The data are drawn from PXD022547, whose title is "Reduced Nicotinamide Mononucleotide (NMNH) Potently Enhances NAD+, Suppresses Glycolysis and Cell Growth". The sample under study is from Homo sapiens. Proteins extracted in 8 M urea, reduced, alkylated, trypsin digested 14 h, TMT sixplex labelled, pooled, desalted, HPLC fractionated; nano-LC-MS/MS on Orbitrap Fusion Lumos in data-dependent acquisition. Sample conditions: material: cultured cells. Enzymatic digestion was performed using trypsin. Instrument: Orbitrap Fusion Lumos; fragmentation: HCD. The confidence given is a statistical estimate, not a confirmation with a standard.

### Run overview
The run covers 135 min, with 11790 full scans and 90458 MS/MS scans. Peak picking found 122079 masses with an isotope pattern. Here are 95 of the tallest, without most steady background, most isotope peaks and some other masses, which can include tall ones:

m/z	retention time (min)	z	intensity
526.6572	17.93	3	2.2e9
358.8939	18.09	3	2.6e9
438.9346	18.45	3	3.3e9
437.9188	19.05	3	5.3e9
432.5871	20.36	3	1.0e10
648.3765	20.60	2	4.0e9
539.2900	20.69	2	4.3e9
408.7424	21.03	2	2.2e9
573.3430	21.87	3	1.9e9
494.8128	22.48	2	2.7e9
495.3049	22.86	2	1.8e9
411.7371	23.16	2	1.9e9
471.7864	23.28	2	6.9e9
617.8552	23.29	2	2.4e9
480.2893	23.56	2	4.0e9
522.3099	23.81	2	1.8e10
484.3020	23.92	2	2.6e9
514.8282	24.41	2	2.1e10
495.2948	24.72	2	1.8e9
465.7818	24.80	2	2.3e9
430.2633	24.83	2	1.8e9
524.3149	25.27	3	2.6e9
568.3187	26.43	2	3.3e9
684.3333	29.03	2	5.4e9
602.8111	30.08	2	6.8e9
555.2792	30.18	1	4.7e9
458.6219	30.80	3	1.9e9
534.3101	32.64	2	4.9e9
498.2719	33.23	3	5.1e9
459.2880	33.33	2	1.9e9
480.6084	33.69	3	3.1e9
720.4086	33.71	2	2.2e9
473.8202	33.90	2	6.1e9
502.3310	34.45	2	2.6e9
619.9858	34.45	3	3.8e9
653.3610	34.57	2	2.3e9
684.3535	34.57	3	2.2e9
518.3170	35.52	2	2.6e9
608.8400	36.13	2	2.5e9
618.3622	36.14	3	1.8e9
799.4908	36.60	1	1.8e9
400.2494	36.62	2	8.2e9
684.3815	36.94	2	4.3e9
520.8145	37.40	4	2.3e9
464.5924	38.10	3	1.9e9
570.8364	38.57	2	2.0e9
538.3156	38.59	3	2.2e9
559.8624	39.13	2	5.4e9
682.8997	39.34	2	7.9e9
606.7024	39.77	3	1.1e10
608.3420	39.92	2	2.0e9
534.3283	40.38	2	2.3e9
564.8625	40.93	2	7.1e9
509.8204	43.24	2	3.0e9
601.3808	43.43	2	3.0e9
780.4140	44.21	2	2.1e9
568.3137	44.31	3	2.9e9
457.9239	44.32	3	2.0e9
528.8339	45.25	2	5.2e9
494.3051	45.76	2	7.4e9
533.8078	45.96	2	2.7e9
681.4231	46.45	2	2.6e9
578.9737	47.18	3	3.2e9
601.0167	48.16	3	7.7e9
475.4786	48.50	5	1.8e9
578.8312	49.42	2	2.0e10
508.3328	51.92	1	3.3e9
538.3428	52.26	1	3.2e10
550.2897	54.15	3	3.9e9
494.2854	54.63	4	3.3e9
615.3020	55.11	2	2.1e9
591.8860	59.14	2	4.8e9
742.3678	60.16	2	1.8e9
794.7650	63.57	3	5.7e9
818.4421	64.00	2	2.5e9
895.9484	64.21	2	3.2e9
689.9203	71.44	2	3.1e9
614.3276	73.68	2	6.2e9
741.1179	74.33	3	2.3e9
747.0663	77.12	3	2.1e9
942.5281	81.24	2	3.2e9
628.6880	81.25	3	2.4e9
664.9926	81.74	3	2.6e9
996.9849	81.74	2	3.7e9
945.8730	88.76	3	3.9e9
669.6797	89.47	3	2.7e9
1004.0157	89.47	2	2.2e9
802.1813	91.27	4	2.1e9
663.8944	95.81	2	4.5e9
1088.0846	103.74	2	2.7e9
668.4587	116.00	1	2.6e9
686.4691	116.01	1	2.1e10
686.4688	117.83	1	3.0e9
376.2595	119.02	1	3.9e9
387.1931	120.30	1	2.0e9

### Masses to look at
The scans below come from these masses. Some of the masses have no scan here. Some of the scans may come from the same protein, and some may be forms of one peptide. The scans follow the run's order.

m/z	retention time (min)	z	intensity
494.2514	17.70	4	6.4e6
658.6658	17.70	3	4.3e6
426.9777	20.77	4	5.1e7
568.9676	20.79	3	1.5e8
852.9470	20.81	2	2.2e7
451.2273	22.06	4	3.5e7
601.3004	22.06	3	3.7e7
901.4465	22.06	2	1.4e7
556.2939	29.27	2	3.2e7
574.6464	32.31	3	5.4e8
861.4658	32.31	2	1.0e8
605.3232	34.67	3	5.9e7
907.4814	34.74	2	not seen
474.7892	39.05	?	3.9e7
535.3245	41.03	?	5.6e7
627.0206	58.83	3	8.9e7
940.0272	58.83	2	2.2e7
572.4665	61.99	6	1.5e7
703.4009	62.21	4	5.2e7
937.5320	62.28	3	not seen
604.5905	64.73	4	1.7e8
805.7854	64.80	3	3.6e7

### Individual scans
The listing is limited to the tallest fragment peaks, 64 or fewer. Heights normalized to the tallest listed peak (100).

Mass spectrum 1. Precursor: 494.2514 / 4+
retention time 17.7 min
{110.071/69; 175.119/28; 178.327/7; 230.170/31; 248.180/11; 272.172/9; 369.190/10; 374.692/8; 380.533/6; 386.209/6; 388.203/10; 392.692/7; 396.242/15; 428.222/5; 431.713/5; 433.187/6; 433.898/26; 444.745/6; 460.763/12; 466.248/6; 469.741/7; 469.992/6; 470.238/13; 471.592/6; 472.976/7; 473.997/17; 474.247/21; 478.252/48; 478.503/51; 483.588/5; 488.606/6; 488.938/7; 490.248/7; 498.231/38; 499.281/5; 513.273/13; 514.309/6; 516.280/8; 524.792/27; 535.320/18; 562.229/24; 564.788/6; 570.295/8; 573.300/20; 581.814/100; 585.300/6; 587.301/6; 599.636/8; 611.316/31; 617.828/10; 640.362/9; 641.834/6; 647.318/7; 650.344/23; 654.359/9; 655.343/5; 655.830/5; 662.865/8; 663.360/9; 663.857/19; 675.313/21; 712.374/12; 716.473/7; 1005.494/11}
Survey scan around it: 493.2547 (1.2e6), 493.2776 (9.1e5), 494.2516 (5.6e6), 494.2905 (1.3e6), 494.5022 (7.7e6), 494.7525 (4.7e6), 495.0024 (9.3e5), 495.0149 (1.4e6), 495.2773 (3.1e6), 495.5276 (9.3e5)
Top hit: RM[+15.9949]EELHNQEMQK[+229.1629]R (very strong)
Protein: Splicing factor, proline- and glutamine-rich (SFPQ, P23246)
Peaks accounted for: y1+ +R (175.119); y4++ +MQK[+229.1629] (396.242); y5++ +E (460.763); y6++ +Q (524.792); y7++ +N (581.814); y8++ +H (650.344); y8+++ (433.898); y9+++ +L (471.592); y10++++ +E (386.209); b3+ +RM[+15.9949]E (433.187); b4+ +E (562.229); b5+ +L (675.313); y6-NH3++ (516.280); y7-NH3++ (573.300); y8-NH3++ (641.834); b3-CH4SO+ (369.190); b4-CH4SO+ (498.231); b5-CH4SO+ (611.316); a5+ (647.318); parent-CH4SO++++ (478.252); Imm-H (110.071); tag ion (230.170); parent-CH4SO++++ 13C (478.503)

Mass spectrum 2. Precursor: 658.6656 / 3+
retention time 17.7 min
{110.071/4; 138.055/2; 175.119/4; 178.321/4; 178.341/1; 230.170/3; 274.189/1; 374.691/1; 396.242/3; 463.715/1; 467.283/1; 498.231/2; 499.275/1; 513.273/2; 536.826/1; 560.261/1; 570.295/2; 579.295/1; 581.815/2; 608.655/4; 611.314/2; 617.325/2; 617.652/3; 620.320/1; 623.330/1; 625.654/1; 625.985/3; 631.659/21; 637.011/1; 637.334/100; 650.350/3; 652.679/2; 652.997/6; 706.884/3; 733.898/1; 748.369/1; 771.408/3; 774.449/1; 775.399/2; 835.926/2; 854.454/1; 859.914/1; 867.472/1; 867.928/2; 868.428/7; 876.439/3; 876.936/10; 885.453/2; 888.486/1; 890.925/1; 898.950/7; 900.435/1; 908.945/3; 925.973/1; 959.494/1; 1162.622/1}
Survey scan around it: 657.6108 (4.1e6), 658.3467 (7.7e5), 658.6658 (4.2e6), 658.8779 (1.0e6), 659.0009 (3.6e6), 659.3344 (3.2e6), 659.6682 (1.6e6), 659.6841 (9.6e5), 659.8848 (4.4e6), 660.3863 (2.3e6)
Same neutral mass as scan 1, at another charge and at about the same time. Shared peaks include that scan's y1+, y4++, y7++ and y8++.
Top hit: RM[+15.9949]EELHNQEMQK[+229.1629]R (strong)
Protein: Splicing factor, proline- and glutamine-rich (SFPQ, P23246)
Peaks accounted for: y1+ +R (175.119); y4++ +MQK[+229.1629] (396.242); y7+ +NQE (1162.622); y7++ (581.815); y8++ +H (650.350); y9++ +L (706.884); y10++ +E (771.408); y11++ +E (835.926); b7++ (463.715); b12++ (900.435); y4-NH3+ (774.449); b4-CH4SO+ (498.231); b5-CH4SO+ (611.314); parent-CH4SO+++ (637.334); parent-NH3+++ (652.997); Imm-H (110.071); tag ion (230.170)

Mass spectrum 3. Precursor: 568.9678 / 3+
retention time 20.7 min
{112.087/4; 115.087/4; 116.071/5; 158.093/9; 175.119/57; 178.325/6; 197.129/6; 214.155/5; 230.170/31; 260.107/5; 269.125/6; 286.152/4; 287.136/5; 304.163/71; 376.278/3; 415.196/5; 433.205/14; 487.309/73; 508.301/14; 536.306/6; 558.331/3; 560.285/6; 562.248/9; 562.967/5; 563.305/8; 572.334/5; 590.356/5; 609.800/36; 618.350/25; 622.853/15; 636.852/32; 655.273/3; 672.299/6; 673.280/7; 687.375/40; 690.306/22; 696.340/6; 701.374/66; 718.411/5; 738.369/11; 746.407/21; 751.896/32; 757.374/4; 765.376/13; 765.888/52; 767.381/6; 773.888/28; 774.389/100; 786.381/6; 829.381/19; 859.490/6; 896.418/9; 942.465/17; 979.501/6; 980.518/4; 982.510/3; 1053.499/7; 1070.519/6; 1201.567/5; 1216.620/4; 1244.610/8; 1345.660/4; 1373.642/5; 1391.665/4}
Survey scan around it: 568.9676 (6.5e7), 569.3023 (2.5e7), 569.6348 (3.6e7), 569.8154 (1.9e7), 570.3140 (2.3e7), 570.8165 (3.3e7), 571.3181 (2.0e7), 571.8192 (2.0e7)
Top hit: [+229.1629]-KEMQLRQEEER (strong) / K[+229.1629]EMQLRQEEER (very weak)
Same sequence; the site is what is uncertain.
Protein: Splicing factor, proline- and glutamine-rich (SFPQ, P23246)
Peaks accounted for under the best match: y1+ +R (175.119); y2+ +E (304.163); y3+ +E (433.205); y4+ +E (562.248); y5+ +Q (690.306); y9++ (609.800); b2+ +[+229.1629]-KE (487.309); b3+ +M (618.350); b4+ +Q (746.407); b5+ +L (859.490); b6++ +R (508.301); b7++ +Q (572.334); b8++ +E (636.852); b9++ +E (701.374); b10++ +E (765.888); y1-NH3+ (158.093); y2-H2O+ (286.152); y2-NH3+ (287.136); y3-H2O+ (415.196); y5-H2O+ (672.299); y5-NH3+ (673.280); y6-NH3+ (829.381); y7-NH3+ (942.465); y8-NH3+ (1070.519); y9-NH3+ (1201.567); b10-NH3++ (757.374); a3+ (590.356); a4+ (718.411); parent-H2O+++ (562.967); int. MQ (260.107); Imm-R-NH3 (112.087); tag ion (230.170); parent-H2O+++ 13C (563.305)

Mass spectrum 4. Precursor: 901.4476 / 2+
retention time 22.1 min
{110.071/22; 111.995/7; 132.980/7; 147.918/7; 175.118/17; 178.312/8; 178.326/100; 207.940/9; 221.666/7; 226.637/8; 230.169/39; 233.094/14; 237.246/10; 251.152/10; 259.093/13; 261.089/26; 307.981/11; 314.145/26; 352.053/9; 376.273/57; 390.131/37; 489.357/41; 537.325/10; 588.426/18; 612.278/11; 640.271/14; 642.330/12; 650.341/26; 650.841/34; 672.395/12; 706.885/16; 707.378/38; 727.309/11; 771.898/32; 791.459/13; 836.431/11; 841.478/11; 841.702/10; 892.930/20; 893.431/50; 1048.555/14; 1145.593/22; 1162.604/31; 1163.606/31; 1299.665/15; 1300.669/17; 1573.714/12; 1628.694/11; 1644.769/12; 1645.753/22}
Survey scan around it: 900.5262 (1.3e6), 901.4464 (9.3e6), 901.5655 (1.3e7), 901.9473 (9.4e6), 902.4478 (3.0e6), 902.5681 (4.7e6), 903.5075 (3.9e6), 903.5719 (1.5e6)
Against scan 2, this peptide measures about 172.09 Da lighter. The peaks in common include scan 2's y1+, y7+, y8++ and y9++.
Top hit: MEELHNQEMQK[+229.1629]R (strong)
Protein: Splicing factor, proline- and glutamine-rich (SFPQ, P23246)
Peaks accounted for: y1+ +R (175.118); y4+ +MQK[+229.1629] (791.459); y6+ +QE (1048.555); y7+ +N (1162.604); y8+ +H (1299.665); y8++ (650.341); y9++ +L (706.885); b2+ +ME (261.089); b3+ +E (390.131); b5+ +LH (640.271); y7-NH3+ (1145.593); a2+ (233.094); a5+ (612.278); parent-NH3++ (892.930); Imm-H (110.071); tag ion (230.169); y8++ 13C (650.841); y7+ 13C (1163.606); y8+ 13C (1300.669)

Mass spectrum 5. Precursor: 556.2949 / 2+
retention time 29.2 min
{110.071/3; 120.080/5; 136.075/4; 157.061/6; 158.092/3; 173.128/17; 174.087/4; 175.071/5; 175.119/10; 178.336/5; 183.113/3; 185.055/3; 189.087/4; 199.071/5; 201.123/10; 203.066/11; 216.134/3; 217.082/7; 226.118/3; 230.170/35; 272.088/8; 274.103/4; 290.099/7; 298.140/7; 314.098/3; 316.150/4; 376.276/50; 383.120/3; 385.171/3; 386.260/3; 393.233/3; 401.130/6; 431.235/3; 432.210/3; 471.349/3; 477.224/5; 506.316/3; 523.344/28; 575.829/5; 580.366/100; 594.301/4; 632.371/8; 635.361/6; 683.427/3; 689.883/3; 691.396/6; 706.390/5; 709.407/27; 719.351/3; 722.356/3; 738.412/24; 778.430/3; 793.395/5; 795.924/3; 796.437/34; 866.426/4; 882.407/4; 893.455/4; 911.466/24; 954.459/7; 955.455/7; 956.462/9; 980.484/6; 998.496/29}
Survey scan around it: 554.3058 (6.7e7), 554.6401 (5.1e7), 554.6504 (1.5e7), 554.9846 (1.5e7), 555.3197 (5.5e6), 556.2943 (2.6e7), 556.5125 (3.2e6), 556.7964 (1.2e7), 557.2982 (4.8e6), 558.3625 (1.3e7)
Top hit: ISDSEGFK[+229.1629] (very strong)
Protein: Splicing factor, proline- and glutamine-rich (SFPQ, P23246)
Peaks accounted for: y1+ +K[+229.1629] (376.276); y2+ +F (523.344); y3+ +G (580.366); y4+ +E (709.407); y5+ +S (796.437); y6+ +D (911.466); y7+ +S (998.496); b2+ +IS (201.123); b3+ +D (316.150); y2-NH3+ (506.316); y4-H2O+ (691.396); y5-H2O+ (778.430); y6-H2O+ (893.455); y7-H2O+ (980.484); b2-H2O+ (183.113); b3-H2O+ (298.140); b4-H2O+ (385.171); a2+ (173.128); int. SD-CO (175.071); int. SD-H2O (185.055); int. SE-CO (189.087); int. SE-H2O (199.071); int. SD (203.066); int. SE (217.082); int. SDS-H2O (272.088); int. SEG (274.103); int. SDS (290.099); Imm-F (120.080); tag ion (230.170)

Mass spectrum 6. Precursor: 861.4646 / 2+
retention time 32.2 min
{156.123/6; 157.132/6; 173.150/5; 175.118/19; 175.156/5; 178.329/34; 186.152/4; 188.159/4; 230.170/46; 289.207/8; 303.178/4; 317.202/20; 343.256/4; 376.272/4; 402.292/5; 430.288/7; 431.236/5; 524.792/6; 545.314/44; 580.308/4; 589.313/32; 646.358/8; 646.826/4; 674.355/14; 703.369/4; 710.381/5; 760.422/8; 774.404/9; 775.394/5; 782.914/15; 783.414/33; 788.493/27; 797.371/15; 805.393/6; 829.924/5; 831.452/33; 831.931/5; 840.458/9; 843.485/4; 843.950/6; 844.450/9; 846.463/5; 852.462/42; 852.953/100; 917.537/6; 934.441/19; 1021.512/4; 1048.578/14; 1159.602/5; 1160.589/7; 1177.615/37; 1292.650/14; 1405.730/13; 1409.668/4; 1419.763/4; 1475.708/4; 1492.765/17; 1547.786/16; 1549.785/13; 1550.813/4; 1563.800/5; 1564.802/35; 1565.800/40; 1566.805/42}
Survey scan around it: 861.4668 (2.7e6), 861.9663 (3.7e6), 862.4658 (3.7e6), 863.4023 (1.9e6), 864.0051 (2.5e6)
Top hit: [+229.1629]-SLDEMEK[+229.1629]QQR (very strong)
Protein: Splicing factor, proline- and glutamine-rich (SFPQ, P23246)
Peaks accounted for: y1+ +R (175.118); y2+ +Q (303.178); y3+ +Q (431.236); y4+ +K[+229.1629] (788.493); y5+ +E (917.537); y6+ +M (1048.578); y6++ (524.792); y7+ +E (1177.615); y7++ (589.313); y8+ +D (1292.650); y8++ (646.826); y9+ +L (1405.730); y9++ (703.369); b1+ +[+229.1629]-S (317.202); b2+ +L (430.288); b3+ +D (545.314); b4+ +E (674.355); b5+ +M (805.393); b6+ +E (934.441); b7++ +K[+229.1629] (646.358); b8+ +Q (1419.763); b8++ (710.381); b9++ +Q (774.404); y7-H2O+ (1159.602); y7-NH3+ (1160.589); y7-H2O++ (580.308); a1+ (289.207); a2+ (402.292); parent-H2O++ (852.462); parent-NH3++ (852.953); tag ion (230.170)

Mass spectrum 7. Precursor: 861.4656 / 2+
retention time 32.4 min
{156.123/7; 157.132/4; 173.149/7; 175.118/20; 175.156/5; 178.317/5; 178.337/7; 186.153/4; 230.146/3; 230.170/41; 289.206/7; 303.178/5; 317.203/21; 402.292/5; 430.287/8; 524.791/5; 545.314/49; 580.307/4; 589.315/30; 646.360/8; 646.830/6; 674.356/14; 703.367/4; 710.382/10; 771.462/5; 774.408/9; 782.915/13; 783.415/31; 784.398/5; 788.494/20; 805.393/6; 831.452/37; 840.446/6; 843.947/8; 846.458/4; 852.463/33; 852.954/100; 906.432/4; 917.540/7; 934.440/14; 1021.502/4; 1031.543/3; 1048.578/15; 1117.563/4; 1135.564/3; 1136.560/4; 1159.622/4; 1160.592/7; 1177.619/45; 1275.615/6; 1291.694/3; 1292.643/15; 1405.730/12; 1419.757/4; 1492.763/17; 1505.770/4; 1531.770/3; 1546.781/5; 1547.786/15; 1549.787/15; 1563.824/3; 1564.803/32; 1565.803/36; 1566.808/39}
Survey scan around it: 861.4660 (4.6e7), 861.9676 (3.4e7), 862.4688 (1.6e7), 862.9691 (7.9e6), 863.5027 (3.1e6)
The same precursor as scan 6 and at about the same time. The peaks in common include scan 6's y6+, y6++, y7+, y7++, y8+, y8++, y9+ and y9++.
Top hit: [+229.1629]-SLDEMEK[+229.1629]QQR (very strong)
Protein: Splicing factor, proline- and glutamine-rich (SFPQ, P23246)
Peaks accounted for: y1+ +R (175.118); y2+ +Q (303.178); y4+ +K[+229.1629]Q (788.494); y5+ +E (917.540); y6+ +M (1048.578); y6++ (524.791); y7+ +E (1177.619); y7++ (589.315); y8+ +D (1292.643); y8++ (646.830); y9+ +L (1405.730); y9++ (703.367); b1+ +[+229.1629]-S (317.203); b2+ +L (430.287); b3+ +D (545.314); b4+ +E (674.356); b5+ +M (805.393); b6+ +E (934.440); b7+ +K[+229.1629] (1291.694); b7++ (646.360); b8+ +Q (1419.757); b8++ (710.382); b9++ +Q (774.408); y4-NH3+ (771.462); y6-NH3+ (1031.543); y7-H2O+ (1159.622); y7-NH3+ (1160.592); y7-H2O++ (580.307); y8-NH3+ (1275.615); a1+ (289.206); a2+ (402.292); parent-H2O++ (852.463); parent-NH3++ (852.954); tag ion (230.170)

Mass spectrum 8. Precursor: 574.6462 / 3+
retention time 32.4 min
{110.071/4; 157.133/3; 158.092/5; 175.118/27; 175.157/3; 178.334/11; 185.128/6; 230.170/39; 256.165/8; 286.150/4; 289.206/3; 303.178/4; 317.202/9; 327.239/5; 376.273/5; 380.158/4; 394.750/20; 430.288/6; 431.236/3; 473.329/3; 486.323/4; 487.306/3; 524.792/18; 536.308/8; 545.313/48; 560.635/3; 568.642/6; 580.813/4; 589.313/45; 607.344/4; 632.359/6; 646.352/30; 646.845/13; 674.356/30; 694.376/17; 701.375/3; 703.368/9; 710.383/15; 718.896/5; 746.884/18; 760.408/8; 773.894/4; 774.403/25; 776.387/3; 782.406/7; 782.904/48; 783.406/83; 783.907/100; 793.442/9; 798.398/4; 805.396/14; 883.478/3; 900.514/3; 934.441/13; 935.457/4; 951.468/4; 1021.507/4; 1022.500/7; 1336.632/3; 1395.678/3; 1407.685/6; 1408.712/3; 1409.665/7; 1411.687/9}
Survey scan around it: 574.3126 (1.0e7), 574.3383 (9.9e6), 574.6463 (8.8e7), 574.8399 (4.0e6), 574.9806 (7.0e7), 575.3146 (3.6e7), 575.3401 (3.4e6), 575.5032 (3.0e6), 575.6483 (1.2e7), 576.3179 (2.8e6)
Same neutral mass as scan 7, in a different charge state and at about the same time. Shared peaks include scan 7's b6+, b7++, b8++, y1+, y2+, y6++, y7++ and y9++.
Top hit: [+229.1629]-SLDEMEK[+229.1629]QQR (very strong)
Protein: Splicing factor, proline- and glutamine-rich (SFPQ, P23246)
Peaks accounted for: y1+ +R (175.118); y2+ +Q (303.178); y3+ +Q (431.236); y4++ +K[+229.1629] (394.750); y6++ +ME (524.792); y7++ +E (589.313); y9++ +LD (703.368); b1+ +[+229.1629]-S (317.202); b2+ +L (430.288); b3+ +D (545.313); b4+ +E (674.356); b5+ +M (805.396); b6+ +E (934.441); b7++ +K[+229.1629] (646.352); b8++ +Q (710.383); y1-NH3+ (158.092); y2-NH3+ (286.150); y5-NH3+ (900.514); b8-H2O++ (701.375); a1+ (289.206); parent-H2O+++ (568.642); int. K[+229.1629]Q (486.323); int. EK[+229.1629] (487.306); tag ion (230.170)

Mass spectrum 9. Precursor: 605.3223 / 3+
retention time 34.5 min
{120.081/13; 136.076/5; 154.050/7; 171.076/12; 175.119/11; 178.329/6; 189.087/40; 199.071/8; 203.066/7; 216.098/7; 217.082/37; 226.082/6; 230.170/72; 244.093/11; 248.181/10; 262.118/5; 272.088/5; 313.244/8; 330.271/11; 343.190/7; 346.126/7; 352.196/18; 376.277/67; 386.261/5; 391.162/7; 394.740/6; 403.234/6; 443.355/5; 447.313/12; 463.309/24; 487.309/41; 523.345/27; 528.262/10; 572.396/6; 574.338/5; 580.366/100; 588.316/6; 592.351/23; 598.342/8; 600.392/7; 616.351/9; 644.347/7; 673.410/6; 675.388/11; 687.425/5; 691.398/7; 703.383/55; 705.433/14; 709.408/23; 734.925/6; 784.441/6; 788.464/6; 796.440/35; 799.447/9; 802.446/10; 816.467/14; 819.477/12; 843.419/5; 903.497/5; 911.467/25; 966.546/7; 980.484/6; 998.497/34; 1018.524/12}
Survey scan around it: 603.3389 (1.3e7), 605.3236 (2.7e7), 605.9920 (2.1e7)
Relative to scan 5, this peptide measures about 702.37 Da heavier. The peaks in common include scan 5's y1+, y2+, y3+, y4+, y5+, y6+ and y7+. Shifted by that mass: scan 5's b2+ to 903.497 (b6+ here), b3+ to 1018.524 (b7+ here).
Top hit: SEEK[+229.1629]ISDSEGFK[+229.1629] (very strong)
Protein: Splicing factor, proline- and glutamine-rich (SFPQ, P23246)
Peaks accounted for: y1+ +K[+229.1629] (376.277); y2+ +F (523.345); y3+ +G (580.366); y4+ +E (709.408); y5+ +S (796.440); y6+ +D (911.467); y7+ +S (998.497); y9++ +K[+229.1629]I (734.925); y10++ +E (799.447); b2+ +SE (217.082); b3+ +E (346.126); b4+ +K[+229.1629] (703.383); b4++ (352.196); b5+ +I (816.467); b6+ +S (903.497); b7+ +D (1018.524); y4-H2O+ (691.398); y7-H2O+ (980.484); b2-H2O+ (199.071); b4-H2O++ (343.190); a2+ (189.087); a4+ (675.388); int. SD (203.066); int. EK[+229.1629] (487.309); int. EEK[+229.1629]-H2O (598.342); int. EK[+229.1629]I (600.392); int. EEK[+229.1629] (616.351); int. K[+229.1629]ISD (673.410); int. EK[+229.1629]IS (687.425); Imm-F (120.081); tag ion (230.170)

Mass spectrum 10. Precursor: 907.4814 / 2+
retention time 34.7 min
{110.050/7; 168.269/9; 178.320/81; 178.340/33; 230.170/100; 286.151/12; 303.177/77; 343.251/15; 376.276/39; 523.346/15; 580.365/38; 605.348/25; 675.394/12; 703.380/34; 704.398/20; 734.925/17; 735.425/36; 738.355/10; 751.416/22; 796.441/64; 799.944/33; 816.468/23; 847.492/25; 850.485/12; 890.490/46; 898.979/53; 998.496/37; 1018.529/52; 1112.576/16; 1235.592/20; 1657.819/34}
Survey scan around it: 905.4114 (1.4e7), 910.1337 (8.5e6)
Same neutral mass as scan 9, in a different charge state and at about the same time. Recurring here: scan 9's b5+, b7+, y1+, y2+, y3+, y5+, y7+ and y9++.
Top hit: SEEK[+229.1629]ISDSEGFK[+229.1629] (very strong)
Protein: Splicing factor, proline- and glutamine-rich (SFPQ, P23246)
Peaks accounted for: y1+ +K[+229.1629] (376.276); y2+ +F (523.346); y3+ +G (580.365); y5+ +SE (796.441); y7+ +SD (998.496); y9++ +K[+229.1629]I (734.925); b4+ (703.380); b5+ +I (816.468); b7+ +SD (1018.529); parent-NH3++ (898.979); tag ion (230.170)

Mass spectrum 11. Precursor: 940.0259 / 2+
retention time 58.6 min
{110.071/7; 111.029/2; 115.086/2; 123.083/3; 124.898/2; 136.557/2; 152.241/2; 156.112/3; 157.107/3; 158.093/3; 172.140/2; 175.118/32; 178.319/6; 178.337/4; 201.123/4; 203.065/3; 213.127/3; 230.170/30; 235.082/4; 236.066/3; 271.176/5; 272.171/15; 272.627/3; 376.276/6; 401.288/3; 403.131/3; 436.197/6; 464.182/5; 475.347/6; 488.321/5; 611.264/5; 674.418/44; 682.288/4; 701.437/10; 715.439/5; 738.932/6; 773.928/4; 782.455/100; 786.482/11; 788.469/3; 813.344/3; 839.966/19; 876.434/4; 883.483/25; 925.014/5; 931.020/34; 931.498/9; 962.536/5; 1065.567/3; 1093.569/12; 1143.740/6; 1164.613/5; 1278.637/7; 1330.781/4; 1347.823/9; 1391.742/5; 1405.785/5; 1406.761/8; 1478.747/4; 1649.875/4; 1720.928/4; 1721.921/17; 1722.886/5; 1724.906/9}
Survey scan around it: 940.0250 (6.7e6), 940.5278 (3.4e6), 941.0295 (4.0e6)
Compared with scan 5, this peptide measures about 767.46 Da heavier. The peaks in common include that scan's b2+. Moved by the same mass: that scan's y1+ to 1143.740 (y8+ here), y3+ to 1347.823 (y10+ here).
Top hit: ISDSEGFK[+229.1629]ANLSLLR (very strong)
Protein: Splicing factor, proline- and glutamine-rich (SFPQ, P23246)
Peaks accounted for: y1+ +R (175.118); y3+ +LL (401.288); y4+ +S (488.321); y6+ +NL (715.439); y7+ +A (786.482); y8+ +K[+229.1629] (1143.740); y10+ +GF (1347.823); y10++ (674.418); y11++ +E (738.932); y12++ +S (782.455); y13++ +D (839.966); y14++ +S (883.483); b2+ +IS (201.123); b8+ (1093.569); b9+ +A (1164.613); b10+ +N (1278.637); b11+ +L (1391.742); b12+ +S (1478.747); y1-H2O+ (157.107); y1-NH3+ (158.093); y2-NH3+ (271.176); y10-NH3+ (1330.781); y12-NH3++ (773.928); parent-H2O++ (931.020); parent-NH3++ (931.498); int. SD (203.065); tag ion (230.170)

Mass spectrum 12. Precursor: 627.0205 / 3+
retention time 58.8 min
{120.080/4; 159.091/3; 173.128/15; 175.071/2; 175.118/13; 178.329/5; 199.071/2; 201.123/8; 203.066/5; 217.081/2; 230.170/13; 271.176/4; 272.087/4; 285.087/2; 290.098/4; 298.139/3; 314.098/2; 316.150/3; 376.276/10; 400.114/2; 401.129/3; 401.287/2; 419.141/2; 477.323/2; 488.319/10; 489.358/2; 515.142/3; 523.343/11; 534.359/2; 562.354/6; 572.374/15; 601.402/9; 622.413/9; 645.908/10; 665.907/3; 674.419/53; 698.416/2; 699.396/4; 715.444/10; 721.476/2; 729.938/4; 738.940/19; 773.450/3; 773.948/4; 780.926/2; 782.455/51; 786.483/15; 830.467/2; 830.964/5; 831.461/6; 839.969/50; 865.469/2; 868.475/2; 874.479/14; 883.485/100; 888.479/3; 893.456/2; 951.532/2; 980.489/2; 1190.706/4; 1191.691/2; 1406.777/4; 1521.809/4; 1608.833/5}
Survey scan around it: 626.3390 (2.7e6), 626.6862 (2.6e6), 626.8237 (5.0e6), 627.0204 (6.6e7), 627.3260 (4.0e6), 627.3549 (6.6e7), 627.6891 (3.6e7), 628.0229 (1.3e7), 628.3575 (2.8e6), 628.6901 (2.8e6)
The same neutral mass as scan 11, at another charge and at about the same time. The peaks in common include scan 11's y4+, y6+, y7+, y10++, y11++, y12++, y13++ and y14++.
Top hit: ISDSEGFK[+229.1629]ANLSLLR (very strong)
Protein: Splicing factor, proline- and glutamine-rich (SFPQ, P23246)
Peaks accounted for: y1+ +R (175.118); y3+ +LL (401.287); y4+ +S (488.319); y5+ +L (601.402); y6+ +N (715.444); y7+ +A (786.483); y8++ +K[+229.1629] (572.374); y9++ +F (645.908); y10++ +G (674.419); y11++ +E (738.940); y12++ +S (782.455); y13++ +D (839.969); y14++ +S (883.485); b2+ +IS (201.123); b3+ +D (316.150); y2-NH3+ (271.176); y6-NH3+ (698.416); y10-NH3++ (665.907); y11-H2O++ (729.938); y12-H2O++ (773.450); y12-NH3++ (773.948); y13-H2O++ (830.964); y13-NH3++ (831.461); y14-H2O++ (874.479); b3-H2O+ (298.139); a2+ (173.128); int. SD-CO (175.071); int. SE-H2O (199.071); int. SD (203.066); int. SE (217.081); int. SDS-H2O (272.087); int. SDS (290.098); int. SDSE (419.141); int. GFK[+229.1629] (562.354); Imm-F (120.080); tag ion (230.170)

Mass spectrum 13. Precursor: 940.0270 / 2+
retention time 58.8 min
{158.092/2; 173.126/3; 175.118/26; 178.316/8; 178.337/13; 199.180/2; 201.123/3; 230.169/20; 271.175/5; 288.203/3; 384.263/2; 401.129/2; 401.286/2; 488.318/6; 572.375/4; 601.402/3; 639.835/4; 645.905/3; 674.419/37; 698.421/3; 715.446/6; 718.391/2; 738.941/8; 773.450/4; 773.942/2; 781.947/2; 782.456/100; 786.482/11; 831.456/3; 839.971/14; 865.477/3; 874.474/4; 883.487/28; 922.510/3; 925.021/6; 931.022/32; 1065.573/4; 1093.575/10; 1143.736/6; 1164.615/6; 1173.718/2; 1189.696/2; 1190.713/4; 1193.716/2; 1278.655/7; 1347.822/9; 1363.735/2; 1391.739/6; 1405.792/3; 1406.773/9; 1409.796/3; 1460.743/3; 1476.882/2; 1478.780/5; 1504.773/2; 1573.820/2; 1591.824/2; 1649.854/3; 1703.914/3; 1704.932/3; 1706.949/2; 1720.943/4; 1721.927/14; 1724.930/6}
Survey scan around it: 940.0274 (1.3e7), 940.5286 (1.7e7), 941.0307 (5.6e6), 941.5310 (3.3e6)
Same neutral mass as scan 12, in a different charge state and at about the same time. Shared peaks include scan 12's y7+, y8++, y9++, y10++, y11++, y12++, y13++ and y14++.
Top hit: ISDSEGFK[+229.1629]ANLSLLR (very strong)
Protein: Splicing factor, proline- and glutamine-rich (SFPQ, P23246)
Peaks accounted for: y1+ +R (175.118); y2+ +L (288.203); y3+ +L (401.286); y4+ +S (488.318); y5+ +L (601.402); y6+ +N (715.446); y7+ +A (786.482); y8+ +K[+229.1629] (1143.736); y8++ (572.375); y9++ +F (645.905); y10+ +G (1347.822); y10++ (674.419); y11+ +E (1476.882); y11++ (738.941); y12++ +S (782.456); y13++ +D (839.971); y14++ +S (883.487); b2+ +IS (201.123); b8+ (1093.575); b9+ +A (1164.615); b10+ +N (1278.655); b10++ (639.835); b11+ +L (1391.739); b12+ +S (1478.780); b14+ +LL (1704.932); y1-NH3+ (158.092); y2-NH3+ (271.175); y3-NH3+ (384.263); y6-NH3+ (698.421); y12-H2O++ (773.450); y12-NH3++ (773.942); y13-NH3++ (831.456); y14-H2O++ (874.474); b12-H2O+ (1460.743); b13-H2O+ (1573.820); a2+ (173.126); a8+ (1065.573); a11+ (1363.735); parent-H2O++ (931.022); tag ion (230.169)

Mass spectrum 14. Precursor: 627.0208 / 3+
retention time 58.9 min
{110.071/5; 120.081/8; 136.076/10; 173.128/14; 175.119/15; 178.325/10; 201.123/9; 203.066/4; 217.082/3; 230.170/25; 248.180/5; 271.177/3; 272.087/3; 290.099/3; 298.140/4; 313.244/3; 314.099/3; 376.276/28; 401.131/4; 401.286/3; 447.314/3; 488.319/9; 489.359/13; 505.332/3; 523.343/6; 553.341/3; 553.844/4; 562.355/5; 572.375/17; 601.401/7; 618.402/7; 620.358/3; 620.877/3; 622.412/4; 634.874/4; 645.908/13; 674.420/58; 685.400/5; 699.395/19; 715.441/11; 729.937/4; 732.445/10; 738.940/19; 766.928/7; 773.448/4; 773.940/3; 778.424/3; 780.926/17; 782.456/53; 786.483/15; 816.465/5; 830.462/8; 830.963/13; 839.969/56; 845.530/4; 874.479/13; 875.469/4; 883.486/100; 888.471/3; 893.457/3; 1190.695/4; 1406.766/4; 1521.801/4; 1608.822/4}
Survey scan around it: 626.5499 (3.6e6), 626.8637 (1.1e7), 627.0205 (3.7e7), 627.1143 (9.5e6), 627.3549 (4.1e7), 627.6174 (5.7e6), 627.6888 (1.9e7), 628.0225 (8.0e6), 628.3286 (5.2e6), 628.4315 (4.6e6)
The same precursor as scan 12 and at about the same time. Shared peaks include that scan's y7+, y8++, y9++, y10++, y11++, y12++, y13++ and y14++.
Top hit: ISDSEGFK[+229.1629]ANLSLLR (very strong)
Protein: Splicing factor, proline- and glutamine-rich (SFPQ, P23246)
Peaks accounted for: y1+ +R (175.119); y3+ +LL (401.286); y4+ +S (488.319); y5+ +L (601.401); y6+ +N (715.441); y7+ +A (786.483); y8++ +K[+229.1629] (572.375); y9++ +F (645.908); y10++ +G (674.420); y11++ +E (738.940); y12++ +S (782.456); y13++ +D (839.969); y14++ +S (883.486); b2+ +IS (201.123); y2-NH3+ (271.177); y11-H2O++ (729.937); y12-H2O++ (773.448); y12-NH3++ (773.940); y13-H2O++ (830.963); y14-H2O++ (874.479); b3-H2O+ (298.140); a2+ (173.128); int. SD (203.066); int. SE (217.082); int. SDS-H2O (272.087); int. SDS (290.099); int. FK[+229.1629] (505.332); int. GFK[+229.1629] (562.355); Imm-F (120.081); tag ion (230.170)

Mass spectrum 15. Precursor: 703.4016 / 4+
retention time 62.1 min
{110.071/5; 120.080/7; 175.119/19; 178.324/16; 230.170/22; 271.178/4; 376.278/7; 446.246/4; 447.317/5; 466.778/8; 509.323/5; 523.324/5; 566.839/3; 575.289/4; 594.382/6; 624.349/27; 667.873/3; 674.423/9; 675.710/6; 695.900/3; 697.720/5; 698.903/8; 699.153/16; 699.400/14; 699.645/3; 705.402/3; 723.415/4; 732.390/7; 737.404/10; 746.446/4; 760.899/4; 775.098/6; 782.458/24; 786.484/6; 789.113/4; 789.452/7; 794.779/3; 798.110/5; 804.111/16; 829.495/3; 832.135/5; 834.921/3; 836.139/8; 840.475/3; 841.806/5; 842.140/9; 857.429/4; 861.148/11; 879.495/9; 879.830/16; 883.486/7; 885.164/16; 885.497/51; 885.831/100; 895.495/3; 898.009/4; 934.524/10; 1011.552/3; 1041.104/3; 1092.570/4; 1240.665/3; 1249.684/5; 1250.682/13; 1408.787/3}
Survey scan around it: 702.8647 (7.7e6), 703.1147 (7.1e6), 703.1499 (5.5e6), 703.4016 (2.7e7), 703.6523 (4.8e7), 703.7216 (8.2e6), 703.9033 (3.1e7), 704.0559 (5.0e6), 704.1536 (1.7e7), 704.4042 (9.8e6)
Relative to scan 14, the neutral mass is about 931.54 Da heavier. The peaks in common include scan 14's y1+, y7+, y10++, y12++ and y14++.
Top hit: [+229.1629]-SEEK[+229.1629]ISDSEGFK[+229.1629]ANLSLLR (very strong)
Protein: Splicing factor, proline- and glutamine-rich (SFPQ, P23246)
Peaks accounted for: y1+ +R (175.119); y7+ (786.484); y10++ +GFK[+229.1629] (674.423); y12++ +SE (782.458); y14++ +SD (883.486); y17+++ +EK[+229.1629]I (789.113); y18+++ +E (832.135); b2+ +[+229.1629]-SE (446.246); b3+ +E (575.289); b4++ +K[+229.1629] (466.778); b5++ +I (523.324); b6++ +S (566.839); b7++ +D (624.349); b8++ +S (667.873); b9++ +E (732.390); b10++ +G (760.899); b12+++ +FK[+229.1629] (675.710); b14+++ +AN (737.404); b15+++ +L (775.098); b16+++ +S (804.111); b17+++ +L (841.806); b18+++ +L (879.495); y2-NH3+ (271.178); parent-H2O++++ (698.903); parent-NH3++++ (699.153); Imm-F (120.080); tag ion (230.170); parent-NH3++++ 13C (699.400); parent-NH3++++ 13C2 (699.645); y17+++ 13C (789.452); b17+++ 13C (842.140); b18+++ 13C (879.830)

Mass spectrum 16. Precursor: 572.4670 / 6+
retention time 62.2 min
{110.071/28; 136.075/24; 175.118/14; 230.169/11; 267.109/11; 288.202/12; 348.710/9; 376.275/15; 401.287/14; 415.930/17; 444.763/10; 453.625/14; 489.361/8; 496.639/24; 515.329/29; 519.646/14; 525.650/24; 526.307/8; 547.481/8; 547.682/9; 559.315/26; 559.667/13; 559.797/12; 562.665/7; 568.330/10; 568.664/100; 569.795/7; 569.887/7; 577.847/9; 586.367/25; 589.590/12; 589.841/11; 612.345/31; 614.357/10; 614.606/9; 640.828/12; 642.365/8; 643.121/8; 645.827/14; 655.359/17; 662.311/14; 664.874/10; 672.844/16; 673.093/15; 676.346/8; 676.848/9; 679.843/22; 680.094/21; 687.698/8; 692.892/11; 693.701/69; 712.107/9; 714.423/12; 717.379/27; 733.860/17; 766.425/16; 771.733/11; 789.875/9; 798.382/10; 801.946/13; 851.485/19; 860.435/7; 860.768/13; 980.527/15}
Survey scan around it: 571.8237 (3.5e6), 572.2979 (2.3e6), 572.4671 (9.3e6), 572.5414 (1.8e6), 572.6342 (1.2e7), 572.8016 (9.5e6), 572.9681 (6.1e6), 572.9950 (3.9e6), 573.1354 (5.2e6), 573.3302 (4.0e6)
Top hit: [+229.1629]-DAK[+229.1629]DK[+229.1629]LESEMEDAYHEHQANLLR (very strong)
Protein: Splicing factor, proline- and glutamine-rich (SFPQ, P23246)
Peaks accounted for: y1+ +R (175.118); y2+ +L (288.202); y3+ +L (401.287); y4+ +N (515.329); y5+ +A (586.367); y6+ +Q (714.423); y7+ +H (851.485); y8+ +E (980.527); y10++ +YH (640.828); y11++ +A (676.346); y12++ +D (733.860); y13++ +E (798.382); b4++ (444.763); b5+++ +K[+229.1629] (415.930); b6+++ +L (453.625); b7+++ +E (496.639); b8+++ +S (525.650); b9+++ +E (568.664); b10+++ +M (612.345); b11+++ +E (655.359); b12+++ +D (693.701); b13+++ +A (717.379); b14+++ +Y (771.733); b16+++ +HE (860.435); y13-NH3++ (789.875); int. HE (267.109); Imm-H (110.071); Imm-Y (136.075); tag ion (230.169); y11++ 13C (676.848); b16+++ 13C (860.768)

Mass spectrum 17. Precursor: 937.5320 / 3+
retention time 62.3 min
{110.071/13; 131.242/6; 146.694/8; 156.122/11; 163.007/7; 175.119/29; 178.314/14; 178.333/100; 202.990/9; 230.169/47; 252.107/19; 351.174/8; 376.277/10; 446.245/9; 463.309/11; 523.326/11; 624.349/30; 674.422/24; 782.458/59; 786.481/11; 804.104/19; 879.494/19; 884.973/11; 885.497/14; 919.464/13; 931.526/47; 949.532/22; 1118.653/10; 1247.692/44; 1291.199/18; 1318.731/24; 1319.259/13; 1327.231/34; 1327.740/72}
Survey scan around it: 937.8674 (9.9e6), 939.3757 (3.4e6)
Same neutral mass as scan 15, at another charge and at about the same time. Shared peaks include scan 15's b2+, b5++, b7++, y1+, y7+, y10++ and y12++.
Top hit: [+229.1629]-SEEK[+229.1629]ISDSEGFK[+229.1629]ANLSLLR (strong)
Protein: Splicing factor, proline- and glutamine-rich (SFPQ, P23246)
Peaks accounted for: y1+ +R (175.119); y7+ (786.481); y10++ +GFK[+229.1629] (674.422); y12++ +SE (782.458); y16++ (1118.653); b2+ +[+229.1629]-SE (446.245); b5++ +EK[+229.1629]I (523.326); b7+ +SD (1247.692); b7++ (624.349); b18++ (1318.731); parent-H2O+++ (931.526); tag ion (230.169)

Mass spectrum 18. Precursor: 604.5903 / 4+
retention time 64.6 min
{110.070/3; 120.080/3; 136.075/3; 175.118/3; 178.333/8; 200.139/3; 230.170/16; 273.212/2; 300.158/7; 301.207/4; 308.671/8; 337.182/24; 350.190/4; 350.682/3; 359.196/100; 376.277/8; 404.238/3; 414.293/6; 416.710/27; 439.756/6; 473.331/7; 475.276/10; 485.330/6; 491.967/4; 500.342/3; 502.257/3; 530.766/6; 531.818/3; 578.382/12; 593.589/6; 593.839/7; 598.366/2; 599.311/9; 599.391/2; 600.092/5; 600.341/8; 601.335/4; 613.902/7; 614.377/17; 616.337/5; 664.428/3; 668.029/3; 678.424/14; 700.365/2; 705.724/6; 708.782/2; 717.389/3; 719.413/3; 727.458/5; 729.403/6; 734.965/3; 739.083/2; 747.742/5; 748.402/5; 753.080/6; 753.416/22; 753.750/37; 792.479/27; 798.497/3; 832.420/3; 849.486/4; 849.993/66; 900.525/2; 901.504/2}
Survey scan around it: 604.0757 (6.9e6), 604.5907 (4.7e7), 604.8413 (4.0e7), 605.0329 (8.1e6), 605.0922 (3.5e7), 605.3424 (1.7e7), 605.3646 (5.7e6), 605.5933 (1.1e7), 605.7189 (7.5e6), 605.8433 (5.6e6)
Top hit: [+229.1629]-ALAEIAK[+229.1629]AELDDTPMRGR (very strong)
Protein: Splicing factor, proline- and glutamine-rich (SFPQ, P23246)
Peaks accounted for: y1+ +R (175.118); y5+ (616.337); y5++ (308.671); y6+ +T (717.389); y6++ (359.196); y7+ +D (832.420); y7++ (416.710); y9++ +LD (530.766); y14++ (901.504); y14+++ (601.335); y16+++ +AE (668.029); y17+++ +L (705.724); b1+ +[+229.1629]-A (301.207); b2+ +L (414.293); b3+ +A (485.330); b4+ +E (614.377); b5+ +I (727.458); b6+ +A (798.497); b7++ +K[+229.1629] (578.382); b8++ +A (613.902); b9++ +E (678.424); b10++ +L (734.965); b11++ +D (792.479); b12++ +D (849.993); b13++ +T (900.525); y4-NH3+ (502.257); y5-NH3+ (599.311); y5-NH3++ (300.158); y6-NH3+ (700.365); y6-H2O++ (350.190); y6-NH3++ (350.682); a1+ (273.212); parent-H2O++++ (600.092); parent-NH3++++ (600.341); int. AK[+229.1629]A (500.342); tag ion (230.170)

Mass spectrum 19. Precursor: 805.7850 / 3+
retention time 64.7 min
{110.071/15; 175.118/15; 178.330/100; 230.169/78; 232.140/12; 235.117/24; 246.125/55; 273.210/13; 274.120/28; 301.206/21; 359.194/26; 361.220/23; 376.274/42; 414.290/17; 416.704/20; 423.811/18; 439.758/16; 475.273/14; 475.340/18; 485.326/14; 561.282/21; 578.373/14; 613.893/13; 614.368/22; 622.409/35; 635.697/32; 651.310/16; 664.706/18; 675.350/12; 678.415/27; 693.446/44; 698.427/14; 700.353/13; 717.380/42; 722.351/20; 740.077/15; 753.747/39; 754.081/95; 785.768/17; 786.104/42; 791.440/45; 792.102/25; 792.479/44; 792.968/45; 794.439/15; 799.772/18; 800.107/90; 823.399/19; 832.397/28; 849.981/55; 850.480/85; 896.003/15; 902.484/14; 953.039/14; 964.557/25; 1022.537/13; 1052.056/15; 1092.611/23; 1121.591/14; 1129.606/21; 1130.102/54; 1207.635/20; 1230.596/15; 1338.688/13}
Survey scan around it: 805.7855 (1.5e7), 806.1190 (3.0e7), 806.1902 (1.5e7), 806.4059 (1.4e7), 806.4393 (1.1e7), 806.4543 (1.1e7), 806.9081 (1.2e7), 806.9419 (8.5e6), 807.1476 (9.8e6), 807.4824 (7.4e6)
The same neutral mass as scan 18, at another charge and at about the same time. Shared peaks include that scan's b8++, b9++, b11++, b12++, y1+, y6+, y6++ and y7++.
Top hit: [+229.1629]-ALAEIAK[+229.1629]AELDDTPMRGR (very strong)
Protein: Splicing factor, proline- and glutamine-rich (SFPQ, P23246)
Peaks accounted for: y1+ +R (175.118); y2+ +G (232.140); y6+ (717.380); y6++ (359.194); y7+ +D (832.397); y7++ (416.704); b1+ +[+229.1629]-A (301.206); b2+ +L (414.290); b3+ +A (485.326); b4+ +E (614.368); b7++ +IAK[+229.1629] (578.373); b8++ +A (613.893); b9++ +E (678.415); b11++ +LD (792.479); b12++ +D (849.981); b16++ (1092.611); y6-NH3+ (700.353); a1+ (273.210); parent-H2O+++ (799.772); parent-NH3+++ (800.107); tag ion (230.169); b12++ 13C (850.480)

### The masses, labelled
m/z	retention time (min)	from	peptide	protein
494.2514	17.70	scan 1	RM[+15.9949]EELHNQEMQK[+229.1629]R	SFPQ
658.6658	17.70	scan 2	RM[+15.9949]EELHNQEMQK[+229.1629]R	SFPQ
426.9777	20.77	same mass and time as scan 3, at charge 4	[+229.1629]-KEMQLRQEEER (site uncertain)	SFPQ
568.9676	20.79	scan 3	[+229.1629]-KEMQLRQEEER (site uncertain)	SFPQ
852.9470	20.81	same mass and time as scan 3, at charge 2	[+229.1629]-KEMQLRQEEER (site uncertain)	SFPQ
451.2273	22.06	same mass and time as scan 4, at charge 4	MEELHNQEMQK[+229.1629]R	SFPQ
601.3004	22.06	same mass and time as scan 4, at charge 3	MEELHNQEMQK[+229.1629]R	SFPQ
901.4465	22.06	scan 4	MEELHNQEMQK[+229.1629]R	SFPQ
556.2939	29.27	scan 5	ISDSEGFK[+229.1629]	SFPQ
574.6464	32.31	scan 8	[+229.1629]-SLDEMEK[+229.1629]QQR	SFPQ
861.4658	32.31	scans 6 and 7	[+229.1629]-SLDEMEK[+229.1629]QQR	SFPQ
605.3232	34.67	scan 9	SEEK[+229.1629]ISDSEGFK[+229.1629]	SFPQ
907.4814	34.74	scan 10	SEEK[+229.1629]ISDSEGFK[+229.1629]	SFPQ
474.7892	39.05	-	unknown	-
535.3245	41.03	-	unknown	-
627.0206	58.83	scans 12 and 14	ISDSEGFK[+229.1629]ANLSLLR	SFPQ
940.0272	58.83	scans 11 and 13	ISDSEGFK[+229.1629]ANLSLLR	SFPQ
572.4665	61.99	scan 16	[+229.1629]-DAK[+229.1629]DK[+229.1629]LESEMEDAYHEHQANLLR	SFPQ
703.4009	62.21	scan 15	[+229.1629]-SEEK[+229.1629]ISDSEGFK[+229.1629]ANLSLLR	SFPQ
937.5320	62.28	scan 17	[+229.1629]-SEEK[+229.1629]ISDSEGFK[+229.1629]ANLSLLR	SFPQ
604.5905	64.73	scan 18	[+229.1629]-ALAEIAK[+229.1629]AELDDTPMRGR	SFPQ
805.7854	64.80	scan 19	[+229.1629]-ALAEIAK[+229.1629]AELDDTPMRGR	SFPQ

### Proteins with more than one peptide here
- Scans 1, 2, 3, 4, 5, 6, 7, 8, 9, 10, 11, 12, 13, 14, 15, 16, 17, 18 and 19: 10 peptides of Splicing factor, proline- and glutamine-rich (SFPQ, P23246). These scans cover residues 268-286, 343-360, 496-505, 514-536 and 548-571 of its 707 residues.